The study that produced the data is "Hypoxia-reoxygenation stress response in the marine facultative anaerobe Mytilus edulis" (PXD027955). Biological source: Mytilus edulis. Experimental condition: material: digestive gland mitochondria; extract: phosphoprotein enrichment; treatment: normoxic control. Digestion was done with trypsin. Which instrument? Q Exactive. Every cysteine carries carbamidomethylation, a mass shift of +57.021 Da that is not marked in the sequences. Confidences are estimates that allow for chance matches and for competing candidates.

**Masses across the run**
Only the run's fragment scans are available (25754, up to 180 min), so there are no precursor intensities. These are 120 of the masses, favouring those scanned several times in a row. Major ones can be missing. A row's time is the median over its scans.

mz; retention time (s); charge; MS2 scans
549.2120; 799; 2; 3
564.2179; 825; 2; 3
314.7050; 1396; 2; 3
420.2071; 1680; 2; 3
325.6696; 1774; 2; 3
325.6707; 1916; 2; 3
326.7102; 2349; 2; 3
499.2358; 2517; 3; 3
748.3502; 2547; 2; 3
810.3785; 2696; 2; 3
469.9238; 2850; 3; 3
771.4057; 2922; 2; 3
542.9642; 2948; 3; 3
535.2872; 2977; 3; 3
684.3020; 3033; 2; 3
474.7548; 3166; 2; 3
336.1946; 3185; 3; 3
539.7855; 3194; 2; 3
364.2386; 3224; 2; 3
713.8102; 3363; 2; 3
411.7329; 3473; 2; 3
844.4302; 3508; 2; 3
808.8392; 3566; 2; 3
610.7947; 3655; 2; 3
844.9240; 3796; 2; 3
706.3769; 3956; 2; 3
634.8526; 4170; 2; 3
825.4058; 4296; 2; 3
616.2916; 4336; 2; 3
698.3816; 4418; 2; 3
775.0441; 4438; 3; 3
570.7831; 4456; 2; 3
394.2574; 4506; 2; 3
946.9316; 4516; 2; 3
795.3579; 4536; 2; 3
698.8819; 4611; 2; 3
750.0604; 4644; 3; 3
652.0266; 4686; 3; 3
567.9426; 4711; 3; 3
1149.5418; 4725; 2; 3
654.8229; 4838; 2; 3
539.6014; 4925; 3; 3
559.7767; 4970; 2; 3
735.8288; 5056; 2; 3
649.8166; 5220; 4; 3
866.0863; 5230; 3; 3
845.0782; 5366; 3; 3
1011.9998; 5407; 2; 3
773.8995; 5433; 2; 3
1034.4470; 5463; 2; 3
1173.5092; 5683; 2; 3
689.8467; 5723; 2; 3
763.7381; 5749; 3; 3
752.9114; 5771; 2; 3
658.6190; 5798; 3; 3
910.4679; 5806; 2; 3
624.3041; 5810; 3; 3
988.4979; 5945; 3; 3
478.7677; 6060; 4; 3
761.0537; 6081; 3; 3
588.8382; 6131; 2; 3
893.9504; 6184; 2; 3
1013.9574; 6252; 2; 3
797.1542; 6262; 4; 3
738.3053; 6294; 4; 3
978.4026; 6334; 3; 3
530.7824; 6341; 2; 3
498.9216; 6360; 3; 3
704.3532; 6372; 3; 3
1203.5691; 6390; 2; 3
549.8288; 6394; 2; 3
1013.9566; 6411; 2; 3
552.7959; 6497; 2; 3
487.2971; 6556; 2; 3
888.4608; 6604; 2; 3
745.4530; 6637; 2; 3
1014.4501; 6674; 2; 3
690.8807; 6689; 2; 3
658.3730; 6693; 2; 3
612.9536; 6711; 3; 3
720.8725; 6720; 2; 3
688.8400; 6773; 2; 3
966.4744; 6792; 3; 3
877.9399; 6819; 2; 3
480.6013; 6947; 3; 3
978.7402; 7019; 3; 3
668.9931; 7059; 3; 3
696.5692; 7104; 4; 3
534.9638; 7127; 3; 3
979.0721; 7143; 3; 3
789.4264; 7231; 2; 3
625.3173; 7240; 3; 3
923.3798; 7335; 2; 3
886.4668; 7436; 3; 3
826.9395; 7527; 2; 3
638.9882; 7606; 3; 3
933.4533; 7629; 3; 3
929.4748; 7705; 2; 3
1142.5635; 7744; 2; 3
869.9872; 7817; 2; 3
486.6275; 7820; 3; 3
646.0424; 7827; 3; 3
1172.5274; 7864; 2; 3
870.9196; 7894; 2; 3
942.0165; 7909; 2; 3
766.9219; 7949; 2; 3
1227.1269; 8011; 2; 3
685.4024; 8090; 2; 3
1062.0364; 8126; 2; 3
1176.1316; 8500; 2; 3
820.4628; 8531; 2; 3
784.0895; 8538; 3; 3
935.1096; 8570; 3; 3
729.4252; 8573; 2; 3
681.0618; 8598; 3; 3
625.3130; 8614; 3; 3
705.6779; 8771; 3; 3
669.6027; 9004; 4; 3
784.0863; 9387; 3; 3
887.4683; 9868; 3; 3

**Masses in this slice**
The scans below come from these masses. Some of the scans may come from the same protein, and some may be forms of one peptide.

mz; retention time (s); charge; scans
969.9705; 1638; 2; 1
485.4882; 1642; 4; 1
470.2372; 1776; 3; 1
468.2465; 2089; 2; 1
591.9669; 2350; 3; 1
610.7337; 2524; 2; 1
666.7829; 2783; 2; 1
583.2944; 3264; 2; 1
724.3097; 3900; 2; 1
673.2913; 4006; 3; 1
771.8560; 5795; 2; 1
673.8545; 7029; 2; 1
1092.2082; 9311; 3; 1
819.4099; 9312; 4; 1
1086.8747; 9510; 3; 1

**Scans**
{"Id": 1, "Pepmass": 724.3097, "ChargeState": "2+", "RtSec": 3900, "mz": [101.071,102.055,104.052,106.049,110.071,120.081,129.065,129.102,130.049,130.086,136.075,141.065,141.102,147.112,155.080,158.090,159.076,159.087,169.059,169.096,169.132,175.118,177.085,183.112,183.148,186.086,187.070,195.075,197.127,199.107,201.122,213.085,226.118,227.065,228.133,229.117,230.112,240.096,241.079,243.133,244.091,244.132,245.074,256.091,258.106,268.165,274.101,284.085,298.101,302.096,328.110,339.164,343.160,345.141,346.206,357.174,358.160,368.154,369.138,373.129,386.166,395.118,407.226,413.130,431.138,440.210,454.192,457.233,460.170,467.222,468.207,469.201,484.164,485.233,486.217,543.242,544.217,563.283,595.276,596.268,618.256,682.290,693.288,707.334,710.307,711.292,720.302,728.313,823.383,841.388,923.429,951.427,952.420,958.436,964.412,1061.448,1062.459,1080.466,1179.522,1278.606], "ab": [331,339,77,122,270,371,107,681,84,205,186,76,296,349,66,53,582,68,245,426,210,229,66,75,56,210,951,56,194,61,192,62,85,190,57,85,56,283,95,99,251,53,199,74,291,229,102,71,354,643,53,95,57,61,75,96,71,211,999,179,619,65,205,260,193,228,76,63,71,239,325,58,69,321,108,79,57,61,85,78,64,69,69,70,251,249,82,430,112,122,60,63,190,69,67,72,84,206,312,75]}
Leading candidate: QEQVQDLEGEDAS
How sure: 99%
Explained peaks: 369.138: b3-NH3, 302.096: internal GED, 386.166: b3, 159.076: y2-H2O, 728.313: b6, 102.055: immonium E, 101.071: a1, 468.207: b4-NH3, 485.233: b4, 258.106: b2, 240.096: b2-H2O, 710.307: b6-H2O, 711.292: b6-NH3, 467.222: b4-H2O, 368.154: b3-H2O, 431.138: internal EGED, 952.420: b8-H2O, 841.388: b7, 106.049: y1, 823.383: b7-H2O, 486.217: internal QDLE, 274.101: y3-H2O, 357.174: internal EQV, 339.164: internal EQV-H2O, 241.079: b2-NH3, 595.276: b5-H2O, 1062.459: y10, 720.302: y7, 596.268: b5-NH3, 358.160: internal DLE, 284.085: internal GED-H2O, 460.170: y5-H2O, 177.085: y2, 343.160: internal VQD, 230.112: a2

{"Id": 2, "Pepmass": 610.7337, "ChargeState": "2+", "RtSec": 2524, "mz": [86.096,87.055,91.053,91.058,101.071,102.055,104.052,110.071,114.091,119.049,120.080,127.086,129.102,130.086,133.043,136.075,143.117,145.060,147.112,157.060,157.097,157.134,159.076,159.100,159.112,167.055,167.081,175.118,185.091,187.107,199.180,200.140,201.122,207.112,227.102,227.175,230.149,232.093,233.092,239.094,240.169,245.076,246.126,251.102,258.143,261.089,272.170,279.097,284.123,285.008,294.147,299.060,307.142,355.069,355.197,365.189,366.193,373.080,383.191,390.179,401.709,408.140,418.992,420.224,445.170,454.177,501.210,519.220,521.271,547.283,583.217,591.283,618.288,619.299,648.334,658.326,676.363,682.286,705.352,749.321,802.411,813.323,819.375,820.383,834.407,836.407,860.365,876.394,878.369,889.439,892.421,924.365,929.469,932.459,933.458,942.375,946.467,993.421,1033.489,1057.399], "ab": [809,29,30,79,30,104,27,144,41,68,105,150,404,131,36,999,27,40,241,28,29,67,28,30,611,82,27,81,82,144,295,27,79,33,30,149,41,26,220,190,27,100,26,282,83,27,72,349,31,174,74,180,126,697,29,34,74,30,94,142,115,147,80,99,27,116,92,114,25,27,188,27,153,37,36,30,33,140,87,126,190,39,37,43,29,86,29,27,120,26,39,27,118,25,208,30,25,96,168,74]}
Leading candidate: YDEMVECM(ox)K
How sure: 99%
Explained peaks: 136.075: immonium Y, 129.102: y1-H2O, 279.097: b2, 251.102: a2, 147.112: y1, 583.217: y4, 618.288: y5-CH4SO, 408.140: b3, 390.179: y3-CH4SO, 682.286: y5, 130.086: y1-NH3, 878.369: y7-CH4SO, 454.177: y3, 519.220: y4-CH4SO, 102.055: immonium E, 1057.399: y8, 294.147: y2, 230.149: y2-CH4SO, 813.323: y6, 133.043: immonium C(cam), 942.375: y7, 924.365: y7-H2O, 104.052: immonium M, 261.089: b2-H2O
Likely co-fragmented peptide: SVSGSPGEVICK [z=2] - 187.107: b2, 307.142: y2, 420.224: y3, 648.334: y5, 802.411: y7, 889.439: y8, 946.467: y9, 1033.489: y10

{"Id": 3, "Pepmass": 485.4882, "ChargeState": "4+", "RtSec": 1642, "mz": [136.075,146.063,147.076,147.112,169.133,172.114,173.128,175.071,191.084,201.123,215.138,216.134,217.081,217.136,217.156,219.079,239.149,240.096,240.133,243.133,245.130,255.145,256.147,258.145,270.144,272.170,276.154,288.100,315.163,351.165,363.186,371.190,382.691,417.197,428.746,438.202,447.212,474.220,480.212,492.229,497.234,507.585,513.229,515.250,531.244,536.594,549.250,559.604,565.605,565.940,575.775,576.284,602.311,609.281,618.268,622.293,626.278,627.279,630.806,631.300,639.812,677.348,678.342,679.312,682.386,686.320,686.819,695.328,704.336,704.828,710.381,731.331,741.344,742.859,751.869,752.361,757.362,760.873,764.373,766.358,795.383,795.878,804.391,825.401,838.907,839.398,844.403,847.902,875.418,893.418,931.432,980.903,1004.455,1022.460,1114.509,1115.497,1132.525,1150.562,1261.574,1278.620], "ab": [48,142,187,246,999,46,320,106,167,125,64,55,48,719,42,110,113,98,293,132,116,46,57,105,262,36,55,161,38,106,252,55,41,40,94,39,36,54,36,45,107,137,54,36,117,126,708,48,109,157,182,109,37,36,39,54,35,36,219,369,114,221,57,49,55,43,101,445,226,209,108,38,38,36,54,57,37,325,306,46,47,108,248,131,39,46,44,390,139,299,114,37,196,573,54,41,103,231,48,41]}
Leading candidate: IMSSLEQKEESKGESEK
How sure: 99%
Explained peaks: 217.136: a2, 549.250: y5, 1022.460: y9, 695.328: y12-H2O++, 847.902: y15++, 631.300: y11-NH3++, 760.873: y13++, 173.128: internal SL-CO, 764.373: y7, 893.418: y8, 363.186: y3, 804.391: y14++, 147.112: y1, 1150.562: y10, 704.336: y12++, 677.348: y6, 630.806: y11-H2O++, 1004.455: y9-H2O, 147.076: internal SS-CO, 575.775: y10++, 191.084: internal MS-CO, 565.940: y15+++ isotope, 875.418: y8-H2O, 507.585: y13+++, 243.133: internal LE, 536.594: y14+++, 201.123: internal SL, 531.244: y5-H2O, 245.130: b2, 639.812: y11++, 219.079: internal MS, 565.605: y15+++, 795.878: y14-NH3++, 175.071: internal SS, 258.145: y2-H2O, 215.138: internal LE-CO, 752.361: y13-NH3++, 216.134: internal SK, 371.190: internal LEQ, 276.154: y2, 751.869: y13-H2O++, 474.220: y4-H2O, 217.081: internal ES, 1261.574: y11-NH3, 795.383: y14-H2O++, 839.398: y15-NH3++, 492.229: y4, 382.691: y7++, 1278.620: y11, 417.197: internal SSLE, 838.907: y15-H2O++, 438.202: y8-H2O++, 315.163: internal KGE, 515.250: b9-NH3++, 447.212: y8++, 609.281: y16+++

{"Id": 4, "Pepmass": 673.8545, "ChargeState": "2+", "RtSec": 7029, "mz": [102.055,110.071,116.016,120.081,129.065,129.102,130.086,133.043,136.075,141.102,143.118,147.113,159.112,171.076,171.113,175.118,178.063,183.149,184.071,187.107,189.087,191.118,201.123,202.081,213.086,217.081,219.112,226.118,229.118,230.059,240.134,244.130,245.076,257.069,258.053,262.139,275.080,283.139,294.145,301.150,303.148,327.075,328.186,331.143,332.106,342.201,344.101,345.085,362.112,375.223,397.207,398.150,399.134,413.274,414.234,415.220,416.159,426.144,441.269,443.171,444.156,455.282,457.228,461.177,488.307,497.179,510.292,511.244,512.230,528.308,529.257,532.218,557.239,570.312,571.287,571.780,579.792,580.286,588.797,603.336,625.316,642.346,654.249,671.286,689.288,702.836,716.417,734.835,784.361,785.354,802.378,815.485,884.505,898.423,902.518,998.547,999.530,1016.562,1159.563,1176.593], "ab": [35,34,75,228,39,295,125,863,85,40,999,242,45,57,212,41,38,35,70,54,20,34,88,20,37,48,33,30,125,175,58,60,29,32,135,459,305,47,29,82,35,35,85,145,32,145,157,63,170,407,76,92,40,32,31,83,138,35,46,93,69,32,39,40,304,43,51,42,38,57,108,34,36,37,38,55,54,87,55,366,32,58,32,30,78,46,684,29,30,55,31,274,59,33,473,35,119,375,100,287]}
Leading candidate: GICNSVLDILDK
How sure: 99%
Explained peaks: 143.118: a2, 133.043: immonium C(cam), 716.417: y6, 902.518: y8, 262.139: y2, 375.223: y3, 1016.562: y9, 603.336: y5, 275.080: internal CN, 488.307: y4, 129.102: y1-H2O, 1176.593: y10, 815.485: y7, 147.113: y1, 171.113: b2, 362.112: internal CNS, 344.101: internal CNS-H2O, 331.143: b3, 342.201: internal LDI, 229.118: internal LD, 130.086: y1-NH3, 999.530: y9-NH3, 1159.563: y10-NH3, 201.123: internal LD-CO, 580.286: y10-NH3++, 328.186: internal VLD, 415.220: internal SVLD, 301.150: internal NSV, 184.071: internal NS-H2O, 244.130: y2-H2O, 884.505: y8-H2O, 588.797: y10++, 579.792: y10-H2O++, 187.107: internal SV, 283.139: internal NSV-H2O, 441.269: internal VLDI, 159.112: internal SV-CO, 457.228: internal DILD, 303.148: a3, 998.547: y9-H2O, 532.218: b5, 455.282: internal LDIL, 414.234: internal NSVL, 202.081: internal NS

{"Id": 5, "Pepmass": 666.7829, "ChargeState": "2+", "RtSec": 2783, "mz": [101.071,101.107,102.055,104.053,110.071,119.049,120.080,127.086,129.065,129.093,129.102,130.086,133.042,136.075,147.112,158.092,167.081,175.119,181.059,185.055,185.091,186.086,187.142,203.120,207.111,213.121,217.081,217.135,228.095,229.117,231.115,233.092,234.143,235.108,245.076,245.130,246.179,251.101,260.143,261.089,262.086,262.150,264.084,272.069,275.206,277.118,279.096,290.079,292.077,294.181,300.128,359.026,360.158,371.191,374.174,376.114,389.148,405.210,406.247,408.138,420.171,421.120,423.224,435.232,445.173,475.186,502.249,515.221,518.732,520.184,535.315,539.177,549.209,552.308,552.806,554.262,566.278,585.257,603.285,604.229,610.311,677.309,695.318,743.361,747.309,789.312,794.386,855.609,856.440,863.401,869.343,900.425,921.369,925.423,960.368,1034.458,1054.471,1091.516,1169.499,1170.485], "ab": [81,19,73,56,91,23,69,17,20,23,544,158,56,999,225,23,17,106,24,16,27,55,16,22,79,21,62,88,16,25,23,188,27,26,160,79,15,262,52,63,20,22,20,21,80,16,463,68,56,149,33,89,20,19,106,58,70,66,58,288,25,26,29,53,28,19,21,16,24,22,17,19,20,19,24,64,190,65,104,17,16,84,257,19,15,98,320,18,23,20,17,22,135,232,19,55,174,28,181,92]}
Compared with scan 2, this peptide measures about 112.10 Da heavier. Shared peaks include that scan's b2, b3 and y1. Shifted by that mass: scan 2's y2 to 406.247 (y3 here), y3 to 566.278 (y4 here), y4 to 695.318 (y5 here), y5 to 794.386 (y6 here), y6 to 925.423 (y7 here).
Leading candidate: YDEMVECMKK
How sure: 99%
Explained peaks: 136.075: immonium Y, 129.102: y1-H2O, 279.096: b2, 794.386: y6, 408.138: b3, 251.101: a2, 695.318: y5, 925.423: y7, 147.112: y1, 566.278: y4, 1169.499: y9, 1054.471: y8, 245.076: internal DE, 130.086: y1-NH3, 677.309: y5-H2O, 275.206: y2, 102.055: immonium E, 389.148: internal VEC, 290.079: internal EC, 585.257: y9++, 261.089: b2-H2O, 217.081: internal DE-CO, 406.247: y3, 376.114: internal DEM, 133.042: immonium C(cam), 292.077: internal CM, 104.053: immonium M, 260.143: internal MK, 421.120: internal ECM, 229.117: internal VE, 420.171: internal CMK, 518.732: y8-H2O++, 231.115: internal MV, 520.184: internal MVEC, 203.120: internal MV-CO, 272.069: internal EC-H2O, 360.158: internal EMV, 264.084: internal CM-CO, 262.086: internal EC-CO, 475.186: internal DEMV, 539.177: b4, 101.107: immonium K

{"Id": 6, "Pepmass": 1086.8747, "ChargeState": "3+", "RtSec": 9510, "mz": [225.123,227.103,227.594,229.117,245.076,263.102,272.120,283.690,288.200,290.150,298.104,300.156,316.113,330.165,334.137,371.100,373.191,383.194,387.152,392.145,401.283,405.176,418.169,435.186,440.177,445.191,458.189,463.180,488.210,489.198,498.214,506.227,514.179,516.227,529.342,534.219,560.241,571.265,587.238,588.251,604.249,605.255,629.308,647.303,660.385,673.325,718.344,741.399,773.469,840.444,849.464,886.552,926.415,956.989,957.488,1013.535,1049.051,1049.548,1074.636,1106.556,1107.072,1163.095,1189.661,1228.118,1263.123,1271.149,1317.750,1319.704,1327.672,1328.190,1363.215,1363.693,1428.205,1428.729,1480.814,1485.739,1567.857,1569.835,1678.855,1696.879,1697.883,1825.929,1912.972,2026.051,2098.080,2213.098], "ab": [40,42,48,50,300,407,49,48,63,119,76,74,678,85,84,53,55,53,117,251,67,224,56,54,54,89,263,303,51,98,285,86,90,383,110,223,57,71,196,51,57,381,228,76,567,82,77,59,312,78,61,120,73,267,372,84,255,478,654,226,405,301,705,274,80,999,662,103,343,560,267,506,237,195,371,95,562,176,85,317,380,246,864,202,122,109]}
Leading candidate: AAFDEAISELDALSEESYKDSTLIMQLLR
How sure: 99%
Explained peaks: 1271.149: y22++, 1912.972: y16, 1189.661: y10, 316.113: internal DEA, 1317.750: y11, 1074.636: y9, 660.385: y5, 1567.857: y13, 1049.548: y18++ isotope, 263.102: internal FD, 605.255: b6, 1697.883: y14 isotope, 957.488: y16++ isotope, 1480.814: y12, 1327.672: y23++, 1696.879: y14, 773.469: y6, 463.180: internal AFDE, 1163.095: y20++, 245.076: internal DE, 1363.215: y24++, 956.989: y16++, 1049.051: y18++, 392.145: internal FDE, 1825.929: y15, 1106.556: y19++, 405.176: b4, 534.219: b5, 2026.051: y17, 587.238: b6-H2O, 886.552: y7, 290.150: b3, 529.342: y4, 445.191: internal SELD, 506.227: a5, 1678.855: y14-H2O, 330.165: internal ISE, 1013.535: y17++, 334.137: internal AFD, 840.444: y14-NH3++, 718.344: b7, 298.104: internal DEA-H2O, 300.156: internal LDA, 401.283: y3, 288.200: y2, 373.191: internal IMQ, 229.117: internal LD

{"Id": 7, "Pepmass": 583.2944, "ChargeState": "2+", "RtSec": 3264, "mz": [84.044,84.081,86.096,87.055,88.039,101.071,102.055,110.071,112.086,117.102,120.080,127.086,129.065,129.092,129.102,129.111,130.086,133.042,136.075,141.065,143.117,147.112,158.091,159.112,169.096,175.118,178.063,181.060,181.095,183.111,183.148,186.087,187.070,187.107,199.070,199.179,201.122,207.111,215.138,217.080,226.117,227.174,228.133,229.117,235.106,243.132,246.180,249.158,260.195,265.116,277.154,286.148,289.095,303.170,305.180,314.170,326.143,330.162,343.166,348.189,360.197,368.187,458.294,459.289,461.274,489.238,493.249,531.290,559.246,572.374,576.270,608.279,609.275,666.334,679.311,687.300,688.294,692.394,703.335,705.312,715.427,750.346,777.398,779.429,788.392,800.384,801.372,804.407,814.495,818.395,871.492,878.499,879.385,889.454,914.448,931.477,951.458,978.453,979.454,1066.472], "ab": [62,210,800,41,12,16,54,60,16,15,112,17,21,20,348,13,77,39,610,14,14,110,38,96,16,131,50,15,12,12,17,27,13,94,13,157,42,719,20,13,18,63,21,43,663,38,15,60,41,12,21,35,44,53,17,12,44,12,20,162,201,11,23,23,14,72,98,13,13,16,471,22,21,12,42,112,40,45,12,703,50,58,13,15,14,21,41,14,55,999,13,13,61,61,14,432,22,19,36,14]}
Leading candidate: AYILESEGQR
How sure: 99%
Explained peaks: 818.395: y7, 86.096: immonium L/I, 207.111: a2, 705.312: y6, 235.106: b2, 136.075: immonium Y, 576.270: y5, 931.477: y8, 360.197: y3, 348.189: b3, 199.179: internal IL-CO, 175.118: y1, 687.300: y6-H2O, 489.238: y4, 227.174: internal IL, 84.044: immonium E-H2O, 249.158: internal YI-CO, 102.055: immonium E, 801.372: y7-NH3, 243.132: internal LE, 158.091: y1-NH3, 286.148: y2-NH3, 186.087: internal GQ, 800.384: y7-H2O, 277.154: internal YI, 215.138: internal LE-CO, 101.071: immonium Q, 112.086: immonium R-NH3, 461.274: b4, 914.448: y8-NH3, 217.080: internal ES, 559.246: y5-NH3, 129.111: immonium R, 187.070: internal EG, 199.070: internal ES-H2O, 330.162: internal LES

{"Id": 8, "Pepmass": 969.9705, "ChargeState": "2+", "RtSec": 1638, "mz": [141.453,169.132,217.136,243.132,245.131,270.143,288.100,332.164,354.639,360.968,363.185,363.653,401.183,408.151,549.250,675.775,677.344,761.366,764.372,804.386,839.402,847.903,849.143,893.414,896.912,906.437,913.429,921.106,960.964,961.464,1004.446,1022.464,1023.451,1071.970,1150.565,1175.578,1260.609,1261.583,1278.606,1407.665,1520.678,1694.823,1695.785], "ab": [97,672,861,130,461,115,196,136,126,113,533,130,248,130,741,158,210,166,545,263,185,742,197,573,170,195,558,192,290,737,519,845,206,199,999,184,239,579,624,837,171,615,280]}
The same neutral mass as scan 3, in a different charge state and at about the same time. Shared peaks include scan 3's y6, y7, y8, y9, y10, y11, y14++ and y15++.
Leading candidate: IMSSLEQKEESKGESEK
How sure: 99%
Explained peaks: 1150.565: y10, 217.136: a2, 1022.464: y9, 1407.665: y12, 847.903: y15++, 549.250: y5, 961.464: precursor-NH3++, 1278.606: y11, 1694.823: y15, 1261.583: y11-NH3, 893.414: y8, 913.429: y16++, 764.372: y7, 363.185: y3, 1004.446: y9-H2O, 245.131: b2, 960.964: precursor-H2O++, 804.386: y14++, 401.183: b4-H2O, 1260.609: y11-H2O, 677.344: y6, 839.402: y15-NH3++, 1175.578: b10, 896.912: b16++, 332.164: b3, 243.132: internal LE

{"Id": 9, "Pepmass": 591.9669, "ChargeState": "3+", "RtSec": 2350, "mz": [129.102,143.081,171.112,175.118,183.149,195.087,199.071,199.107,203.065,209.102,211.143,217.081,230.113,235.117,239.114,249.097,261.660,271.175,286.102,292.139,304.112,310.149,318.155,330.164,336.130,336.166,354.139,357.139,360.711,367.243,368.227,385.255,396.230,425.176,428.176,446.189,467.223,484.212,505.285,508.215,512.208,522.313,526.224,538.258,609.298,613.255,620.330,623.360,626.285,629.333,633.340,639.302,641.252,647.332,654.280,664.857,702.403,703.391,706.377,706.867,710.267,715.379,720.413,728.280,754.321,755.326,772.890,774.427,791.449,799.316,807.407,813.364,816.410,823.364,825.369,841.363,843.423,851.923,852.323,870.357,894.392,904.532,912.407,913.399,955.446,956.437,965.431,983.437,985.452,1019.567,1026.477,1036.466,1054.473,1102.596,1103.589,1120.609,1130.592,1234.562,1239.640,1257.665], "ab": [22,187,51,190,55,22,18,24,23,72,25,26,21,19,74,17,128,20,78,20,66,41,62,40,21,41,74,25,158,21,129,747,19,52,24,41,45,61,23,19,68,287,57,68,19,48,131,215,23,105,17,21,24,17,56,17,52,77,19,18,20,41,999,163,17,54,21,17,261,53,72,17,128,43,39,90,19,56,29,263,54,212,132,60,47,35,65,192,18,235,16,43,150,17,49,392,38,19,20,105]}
Leading candidate: AASDTAHTDLAPTHPIR
How sure: 99%
Explained peaks: 720.413: y6, 385.255: y3, 1120.609: y10, 522.313: y4, 870.357: b9, 791.449: y7, 1019.567: y9, 623.360: y5, 904.532: y8, 983.437: b10, 175.118: y1, 143.081: b2, 360.711: y6++, 1054.473: b11, 620.330: y11-H2O++, 368.227: y3-NH3, 816.410: y15++, 261.660: y4++, 1257.665: y11, 629.333: y11++, 286.102: internal SDT-H2O, 703.391: y6-NH3, 239.114: internal HT, 354.139: internal HTD, 807.407: y15-H2O++, 209.102: internal AH, 304.112: internal SDT, 965.431: b10-H2O, 318.155: internal PTH-H2O, 851.923: y16++, 654.280: b7, 183.149: internal PI-CO, 755.326: b8, 425.176: internal DTAH, 702.403: y6-H2O, 171.112: internal PT-CO, 1103.589: y10-NH3, 955.446: a10, 467.223: internal HTDL, 1036.466: b11-H2O, 446.189: b5, 715.379: y13++, 310.149: internal TAH, 336.166: internal PTH, 330.164: internal TDL, 217.081: internal DT, 211.143: internal PI, 428.176: b5-H2O, 199.107: internal PT, 626.285: a7, 203.065: internal SD, 505.285: y4-NH3, 772.890: y14++, 336.130: internal HTD-H2O, 367.243: y3-H2O, 230.113: b3, 1239.640: y11-H2O, 292.139: internal TAH-H2O, 271.175: y2-NH3, 843.423: y16-NH3++, 235.117: internal HP, 706.377: y13-H2O++, 396.230: y7++, 1234.562: b13-H2O, 199.071: internal DT-H2O, 706.867: y13-NH3++, 1102.596: y10-H2O, 774.427: y7-NH3, 664.857: y12++, 1026.477: a11

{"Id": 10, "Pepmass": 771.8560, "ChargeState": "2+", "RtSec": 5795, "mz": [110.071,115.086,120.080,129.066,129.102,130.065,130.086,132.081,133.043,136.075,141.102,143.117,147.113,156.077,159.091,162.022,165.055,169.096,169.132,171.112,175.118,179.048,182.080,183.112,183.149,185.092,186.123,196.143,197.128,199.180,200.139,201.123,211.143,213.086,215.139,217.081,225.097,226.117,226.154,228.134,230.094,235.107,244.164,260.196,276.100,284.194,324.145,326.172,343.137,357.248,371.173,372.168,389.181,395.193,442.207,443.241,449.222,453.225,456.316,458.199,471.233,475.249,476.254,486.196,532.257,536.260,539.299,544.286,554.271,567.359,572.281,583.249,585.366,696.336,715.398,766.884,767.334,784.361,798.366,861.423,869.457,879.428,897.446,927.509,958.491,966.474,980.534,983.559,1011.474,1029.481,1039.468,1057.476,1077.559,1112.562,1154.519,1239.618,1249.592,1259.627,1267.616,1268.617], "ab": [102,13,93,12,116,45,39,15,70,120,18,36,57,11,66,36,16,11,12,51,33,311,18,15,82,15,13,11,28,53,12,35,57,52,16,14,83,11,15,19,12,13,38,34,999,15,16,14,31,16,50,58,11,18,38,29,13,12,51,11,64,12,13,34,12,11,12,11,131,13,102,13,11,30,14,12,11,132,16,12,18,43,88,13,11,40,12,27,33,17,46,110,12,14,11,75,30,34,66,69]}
Leading candidate: HSFVTPDICPLPC
How sure: 99%
Explained peaks: 276.100: y2, 179.048: y1, 784.361: b7, 554.271: b5-H2O, 1057.476: b9, 572.281: b5, 110.071: immonium H, 120.080: immonium F, 897.446: b8, 225.097: b2, 183.149: internal PL-CO, 1239.618: a11, 133.043: immonium C(cam), 1268.617: b11 isotope, 1267.616: b11, 471.233: b4, 372.168: b3, 211.143: internal PL, 213.086: internal PD, 371.173: y3-H2O, 1039.468: b9-H2O, 879.428: b8-H2O, 201.123: internal VT, 696.336: internal PDICPL, 1249.592: b11-H2O, 443.241: a4, 1029.481: a9, 183.112: internal VT-H2O, 185.092: internal PD-CO, 326.172: internal PDI, 235.107: internal SF, 449.222: b8++, 583.249: internal PDICP, 453.225: b4-H2O, 1154.519: b10, 544.286: a5, 389.181: y3

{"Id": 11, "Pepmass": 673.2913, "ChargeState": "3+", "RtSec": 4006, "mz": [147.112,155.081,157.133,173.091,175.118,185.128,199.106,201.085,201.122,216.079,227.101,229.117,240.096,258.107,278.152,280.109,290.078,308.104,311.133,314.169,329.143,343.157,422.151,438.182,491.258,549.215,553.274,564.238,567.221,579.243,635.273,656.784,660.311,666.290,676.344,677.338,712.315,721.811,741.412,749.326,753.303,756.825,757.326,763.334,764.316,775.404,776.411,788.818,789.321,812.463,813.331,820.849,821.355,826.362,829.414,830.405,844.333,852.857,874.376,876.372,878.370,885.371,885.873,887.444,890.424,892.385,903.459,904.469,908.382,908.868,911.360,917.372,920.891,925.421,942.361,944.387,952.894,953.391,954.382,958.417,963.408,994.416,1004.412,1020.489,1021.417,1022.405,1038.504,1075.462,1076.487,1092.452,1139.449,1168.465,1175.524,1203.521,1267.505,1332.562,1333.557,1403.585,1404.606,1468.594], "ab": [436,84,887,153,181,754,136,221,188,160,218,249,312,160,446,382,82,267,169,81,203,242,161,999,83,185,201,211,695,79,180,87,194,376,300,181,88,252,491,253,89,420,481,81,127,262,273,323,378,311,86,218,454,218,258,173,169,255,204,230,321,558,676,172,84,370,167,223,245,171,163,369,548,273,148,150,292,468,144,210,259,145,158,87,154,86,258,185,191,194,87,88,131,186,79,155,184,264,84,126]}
Compared with scan 2, this peptide measures about 797.40 Da heavier. Recurring here: scan 2's y1, y6 and y7. Shifted by that mass: that scan's b2 to 1076.487 (b9 here).
Leading candidate: LAEQAERYDEM(ox)VECMK
How sure: 99%
Explained peaks: 438.182: y3, 157.133: a2, 185.128: b2, 567.221: y4, 885.873: y14-CH4SO++ isotope, 885.371: y14-CH4SO++, 920.891: y15-CH4SO++, 757.326: y12-CH4SO++ isotope, 953.391: y15++ isotope, 278.152: y2, 147.112: y1, 756.825: y12-CH4SO++, 789.321: y12++ isotope, 666.290: y5, 917.372: y14++, 788.818: y12++, 878.370: y7-CH4SO, 952.894: y15++, 852.857: y13++, 749.326: y6-CH4SO, 908.382: y14-H2O++, 820.849: y13-CH4SO++, 564.238: internal ERYD, 329.143: internal AEQ, 1076.487: b9, 549.215: y4-H2O, 908.868: y14-NH3++, 311.133: internal AEQ-H2O, 844.333: y13-NH3++, 944.387: y15-NH3++, 942.361: y7, 753.303: y11++, 813.331: y6, 314.169: b3

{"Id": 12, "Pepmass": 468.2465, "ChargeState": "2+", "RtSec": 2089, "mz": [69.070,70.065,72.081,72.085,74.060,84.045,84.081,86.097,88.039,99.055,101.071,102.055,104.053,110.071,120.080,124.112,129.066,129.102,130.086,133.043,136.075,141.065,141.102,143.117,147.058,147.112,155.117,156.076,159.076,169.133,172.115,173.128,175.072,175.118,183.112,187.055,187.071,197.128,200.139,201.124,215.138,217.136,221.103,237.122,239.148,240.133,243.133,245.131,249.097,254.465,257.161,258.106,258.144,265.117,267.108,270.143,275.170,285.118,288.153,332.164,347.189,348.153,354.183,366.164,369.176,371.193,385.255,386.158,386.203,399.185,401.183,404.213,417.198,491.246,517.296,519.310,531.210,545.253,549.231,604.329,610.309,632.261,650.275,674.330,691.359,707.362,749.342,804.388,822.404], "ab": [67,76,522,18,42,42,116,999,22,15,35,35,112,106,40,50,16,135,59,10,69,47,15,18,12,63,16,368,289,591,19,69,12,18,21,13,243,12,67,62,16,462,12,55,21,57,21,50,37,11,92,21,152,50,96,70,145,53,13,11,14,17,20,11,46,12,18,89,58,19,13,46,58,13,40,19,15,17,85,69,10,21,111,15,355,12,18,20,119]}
Relative to scan 3, the neutral mass is about 1003.45 Da lighter. The peaks in common include scan 3's b2 and y1. Moved by the same mass: that scan's y11 to 275.170 (y2 here).
Leading candidate: IMSSLEQK
How sure: 99%
Explained peaks: 86.097: immonium L/I, 217.136: a2, 691.359: y6, 258.144: y2-NH3, 275.170: y2, 129.102: y1-H2O, 822.404: y7, 84.081: immonium K-NH3, 104.053: immonium M, 257.161: y2-H2O, 270.143: internal SSL-H2O, 604.329: y5, 147.112: y1, 130.086: y1-NH3, 417.198: internal SSLE, 386.203: y3-H2O, 245.131: b2, 404.213: y3, 84.045: immonium E-H2O, 517.296: y4, 102.055: immonium E, 101.071: immonium Q, 804.388: y7-H2O, 674.330: y6-NH3, 288.153: internal SSL, 401.183: b4-H2O, 371.193: internal LEQ, 332.164: b3

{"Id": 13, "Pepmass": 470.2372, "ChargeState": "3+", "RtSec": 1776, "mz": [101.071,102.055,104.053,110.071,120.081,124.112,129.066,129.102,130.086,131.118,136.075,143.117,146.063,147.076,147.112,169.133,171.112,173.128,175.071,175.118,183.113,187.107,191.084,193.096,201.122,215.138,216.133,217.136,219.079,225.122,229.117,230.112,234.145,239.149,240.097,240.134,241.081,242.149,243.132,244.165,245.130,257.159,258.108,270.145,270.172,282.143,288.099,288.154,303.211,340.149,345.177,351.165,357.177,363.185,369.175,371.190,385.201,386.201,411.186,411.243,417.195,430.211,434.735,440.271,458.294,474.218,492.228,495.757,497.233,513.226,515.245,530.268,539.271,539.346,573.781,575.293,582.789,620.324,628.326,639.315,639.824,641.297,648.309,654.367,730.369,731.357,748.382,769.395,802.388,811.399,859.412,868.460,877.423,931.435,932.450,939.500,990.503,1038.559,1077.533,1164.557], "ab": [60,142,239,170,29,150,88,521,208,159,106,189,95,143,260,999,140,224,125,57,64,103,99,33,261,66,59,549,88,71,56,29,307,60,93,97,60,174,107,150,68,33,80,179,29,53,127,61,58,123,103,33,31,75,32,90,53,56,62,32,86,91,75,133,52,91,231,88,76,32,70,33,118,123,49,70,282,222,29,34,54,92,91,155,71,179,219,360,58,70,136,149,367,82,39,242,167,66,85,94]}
Compared with scan 12, this peptide measures about 473.21 Da heavier. Shared peaks include that scan's b2 and y1. Shifted by that mass: that scan's y2 to 748.382 (y6 here), y3 to 877.423 (y7 here), y4 to 990.503 (y8 here), y5 to 1077.533 (y9 here).
Leading candidate: IMSSLEQKEESK
How sure: 99%
Explained peaks: 217.136: a2, 129.102: y1-H2O, 877.423: y7, 234.145: y2, 582.789: y10++, 147.112: y1, 104.053: immonium M, 492.228: y4, 620.324: y5, 748.382: y6, 130.086: y1-NH3, 731.357: y6-NH3, 270.145: internal SSL-H2O, 990.503: y8, 102.055: immonium E, 859.412: y7-H2O, 539.271: y9++, 345.177: y3-H2O, 648.309: y11++, 430.211: y7-H2O++, 474.218: y4-H2O, 495.757: y8++, 417.195: internal SSLE, 1077.533: y9, 363.185: y3, 730.369: y6-H2O, 515.245: b9-NH3++, 245.130: b2, 288.154: internal SSL, 101.071: immonium Q, 216.133: y2-H2O, 386.201: internal EQK, 573.781: y10-H2O++, 530.268: y9-H2O++
Likely co-fragmented peptide: IQEVAVDDVHRK [z=3] - 242.149: b2, 303.211: y2, 371.190: b3, 440.271: y3, 654.367: y5, 769.395: y6, 868.460: y7, 939.500: y8, 1038.559: y9

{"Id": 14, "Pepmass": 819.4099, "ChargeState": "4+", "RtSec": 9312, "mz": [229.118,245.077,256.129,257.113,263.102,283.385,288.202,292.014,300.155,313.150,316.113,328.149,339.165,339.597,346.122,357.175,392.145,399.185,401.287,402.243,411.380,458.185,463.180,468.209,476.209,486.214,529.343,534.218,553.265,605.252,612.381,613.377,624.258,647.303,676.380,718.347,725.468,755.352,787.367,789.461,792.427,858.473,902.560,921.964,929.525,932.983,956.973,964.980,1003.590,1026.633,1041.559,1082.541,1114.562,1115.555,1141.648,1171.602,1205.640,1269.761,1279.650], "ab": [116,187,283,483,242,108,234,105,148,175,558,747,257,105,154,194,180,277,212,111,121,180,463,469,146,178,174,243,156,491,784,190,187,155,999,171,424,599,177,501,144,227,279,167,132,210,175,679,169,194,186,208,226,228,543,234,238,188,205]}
Relative to scan 6, this peptide measures about 16.01 Da heavier. Shared peaks include that scan's b5, b6, b7, y2, y3 and y4. Shifted by that mass, divided by the ion's charge: scan 6's y5 to 676.380, y6 to 789.461, y7 to 902.560, y16++ to 964.980, y19++ to 1114.562.
Leading candidate: AAFDEAISELDALSEESYKDSTLIM(ox)QLLR
How sure: 99%
Explained peaks: 676.380: y5, 612.381: y5-CH4SO, 964.980: y16++, 316.113: internal DEA, 1141.648: y10-CH4SO, 789.461: y6, 605.252: b6, 463.180: internal AFDE, 725.468: y6-CH4SO, 902.560: y7, 534.218: b5, 1205.640: y10, 288.202: y2, 1114.562: y19++, 401.287: y3, 932.983: y16-CH4SO++, 1026.633: y9-CH4SO, 392.145: internal FDE, 787.367: b8-H2O, 529.343: y4, 718.347: b7, 1003.590: y8, 346.122: internal SEE, 300.155: internal LDA, 792.427: y13++

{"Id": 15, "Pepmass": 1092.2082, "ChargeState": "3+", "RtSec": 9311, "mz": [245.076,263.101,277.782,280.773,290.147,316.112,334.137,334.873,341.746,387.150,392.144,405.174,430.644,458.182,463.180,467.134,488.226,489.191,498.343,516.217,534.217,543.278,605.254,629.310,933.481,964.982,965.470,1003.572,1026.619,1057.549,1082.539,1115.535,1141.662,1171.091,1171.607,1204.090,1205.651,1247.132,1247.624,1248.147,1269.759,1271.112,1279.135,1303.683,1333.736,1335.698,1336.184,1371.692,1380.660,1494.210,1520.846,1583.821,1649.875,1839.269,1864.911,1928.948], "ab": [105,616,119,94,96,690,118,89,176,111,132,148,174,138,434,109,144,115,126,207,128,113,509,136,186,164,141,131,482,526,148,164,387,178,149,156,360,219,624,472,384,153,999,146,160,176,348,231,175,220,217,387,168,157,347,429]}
Same neutral mass as scan 14, in a different charge state and at about the same time. Shared peaks include that scan's b5, b6, y10 and y16++.
Leading candidate: AAFDEAISELDALSEESYKDSTLIM(ox)QLLR
How sure: 90%
Explained peaks: 1279.135: y22++, 316.112: internal DEA, 1247.624: y22-CH4SO++ isotope, 605.254: b6, 463.180: internal AFDE, 1928.948: y16, 1583.821: y13, 1205.651: y10, 1494.210: b27++, 1247.132: y22-CH4SO++, 516.217: b5-H2O, 1171.091: y20++, 1335.698: y23++, 964.982: y16++, 1333.736: y11, 405.174: b4, 1303.683: y23-CH4SO++, 392.144: internal FDE, 534.217: b5, 334.137: internal AFD, 290.147: b3

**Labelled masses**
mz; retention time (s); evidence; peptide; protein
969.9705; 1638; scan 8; IMSSLEQKEESKGESEK; 14-3-3 protein epsilon (A0A8S3UF93)
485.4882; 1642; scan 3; IMSSLEQKEESKGESEK; 14-3-3 protein epsilon (A0A8S3UF93)
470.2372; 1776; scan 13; IMSSLEQKEESK; 14-3-3 protein epsilon (A0A8S3UF93)
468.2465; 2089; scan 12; IMSSLEQK; 14-3-3 protein epsilon (A0A8S3UF93)
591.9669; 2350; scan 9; AASDTAHTDLAPTHPIR; 14-3-3 protein epsilon (A0A8S3UF93)
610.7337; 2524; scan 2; YDEMVECM(ox)K; 14-3-3 protein epsilon (A0A8S3UF93)
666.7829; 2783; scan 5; YDEMVECMKK; 14-3-3 protein epsilon (A0A8S3UF93)
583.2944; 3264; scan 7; AYILESEGQR; Uncharacterized protein C16G5.07c,Stomatin-like protein 2, mitochondrial (A0A8S3Q175)
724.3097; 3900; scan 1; QEQVQDLEGEDAS; 14-3-3 protein epsilon (A0A8S3UF93)
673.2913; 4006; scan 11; LAEQAERYDEM(ox)VECMK; 14-3-3 protein epsilon (A0A8S3UF93)
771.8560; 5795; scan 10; HSFVTPDICPLPC; Flavin reductase like domain-containing protein (A0A8S3SWM5)
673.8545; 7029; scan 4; GICNSVLDILDK; 14-3-3 protein epsilon (A0A8S3UF93)
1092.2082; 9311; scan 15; AAFDEAISELDALSEESYKDSTLIM(ox)QLLR; 14-3-3 protein epsilon (A0A8S3UF93)
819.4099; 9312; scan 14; AAFDEAISELDALSEESYKDSTLIM(ox)QLLR; 14-3-3 protein epsilon (A0A8S3UF93)
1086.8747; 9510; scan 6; AAFDEAISELDALSEESYKDSTLIMQLLR; 14-3-3 protein epsilon (A0A8S3UF93)

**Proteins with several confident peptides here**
- Scans 1, 2, 3, 4, 5, 6, 8, 9, 11, 12, 13, 14 and 15: 10 peptides of 14-3-3 protein epsilon (MEDL_53474, A0A8S3UF93). These scans cover residues 13-29, 62-78, 95-106, 154-170, 197-225 and 244-256 of its 256 residues.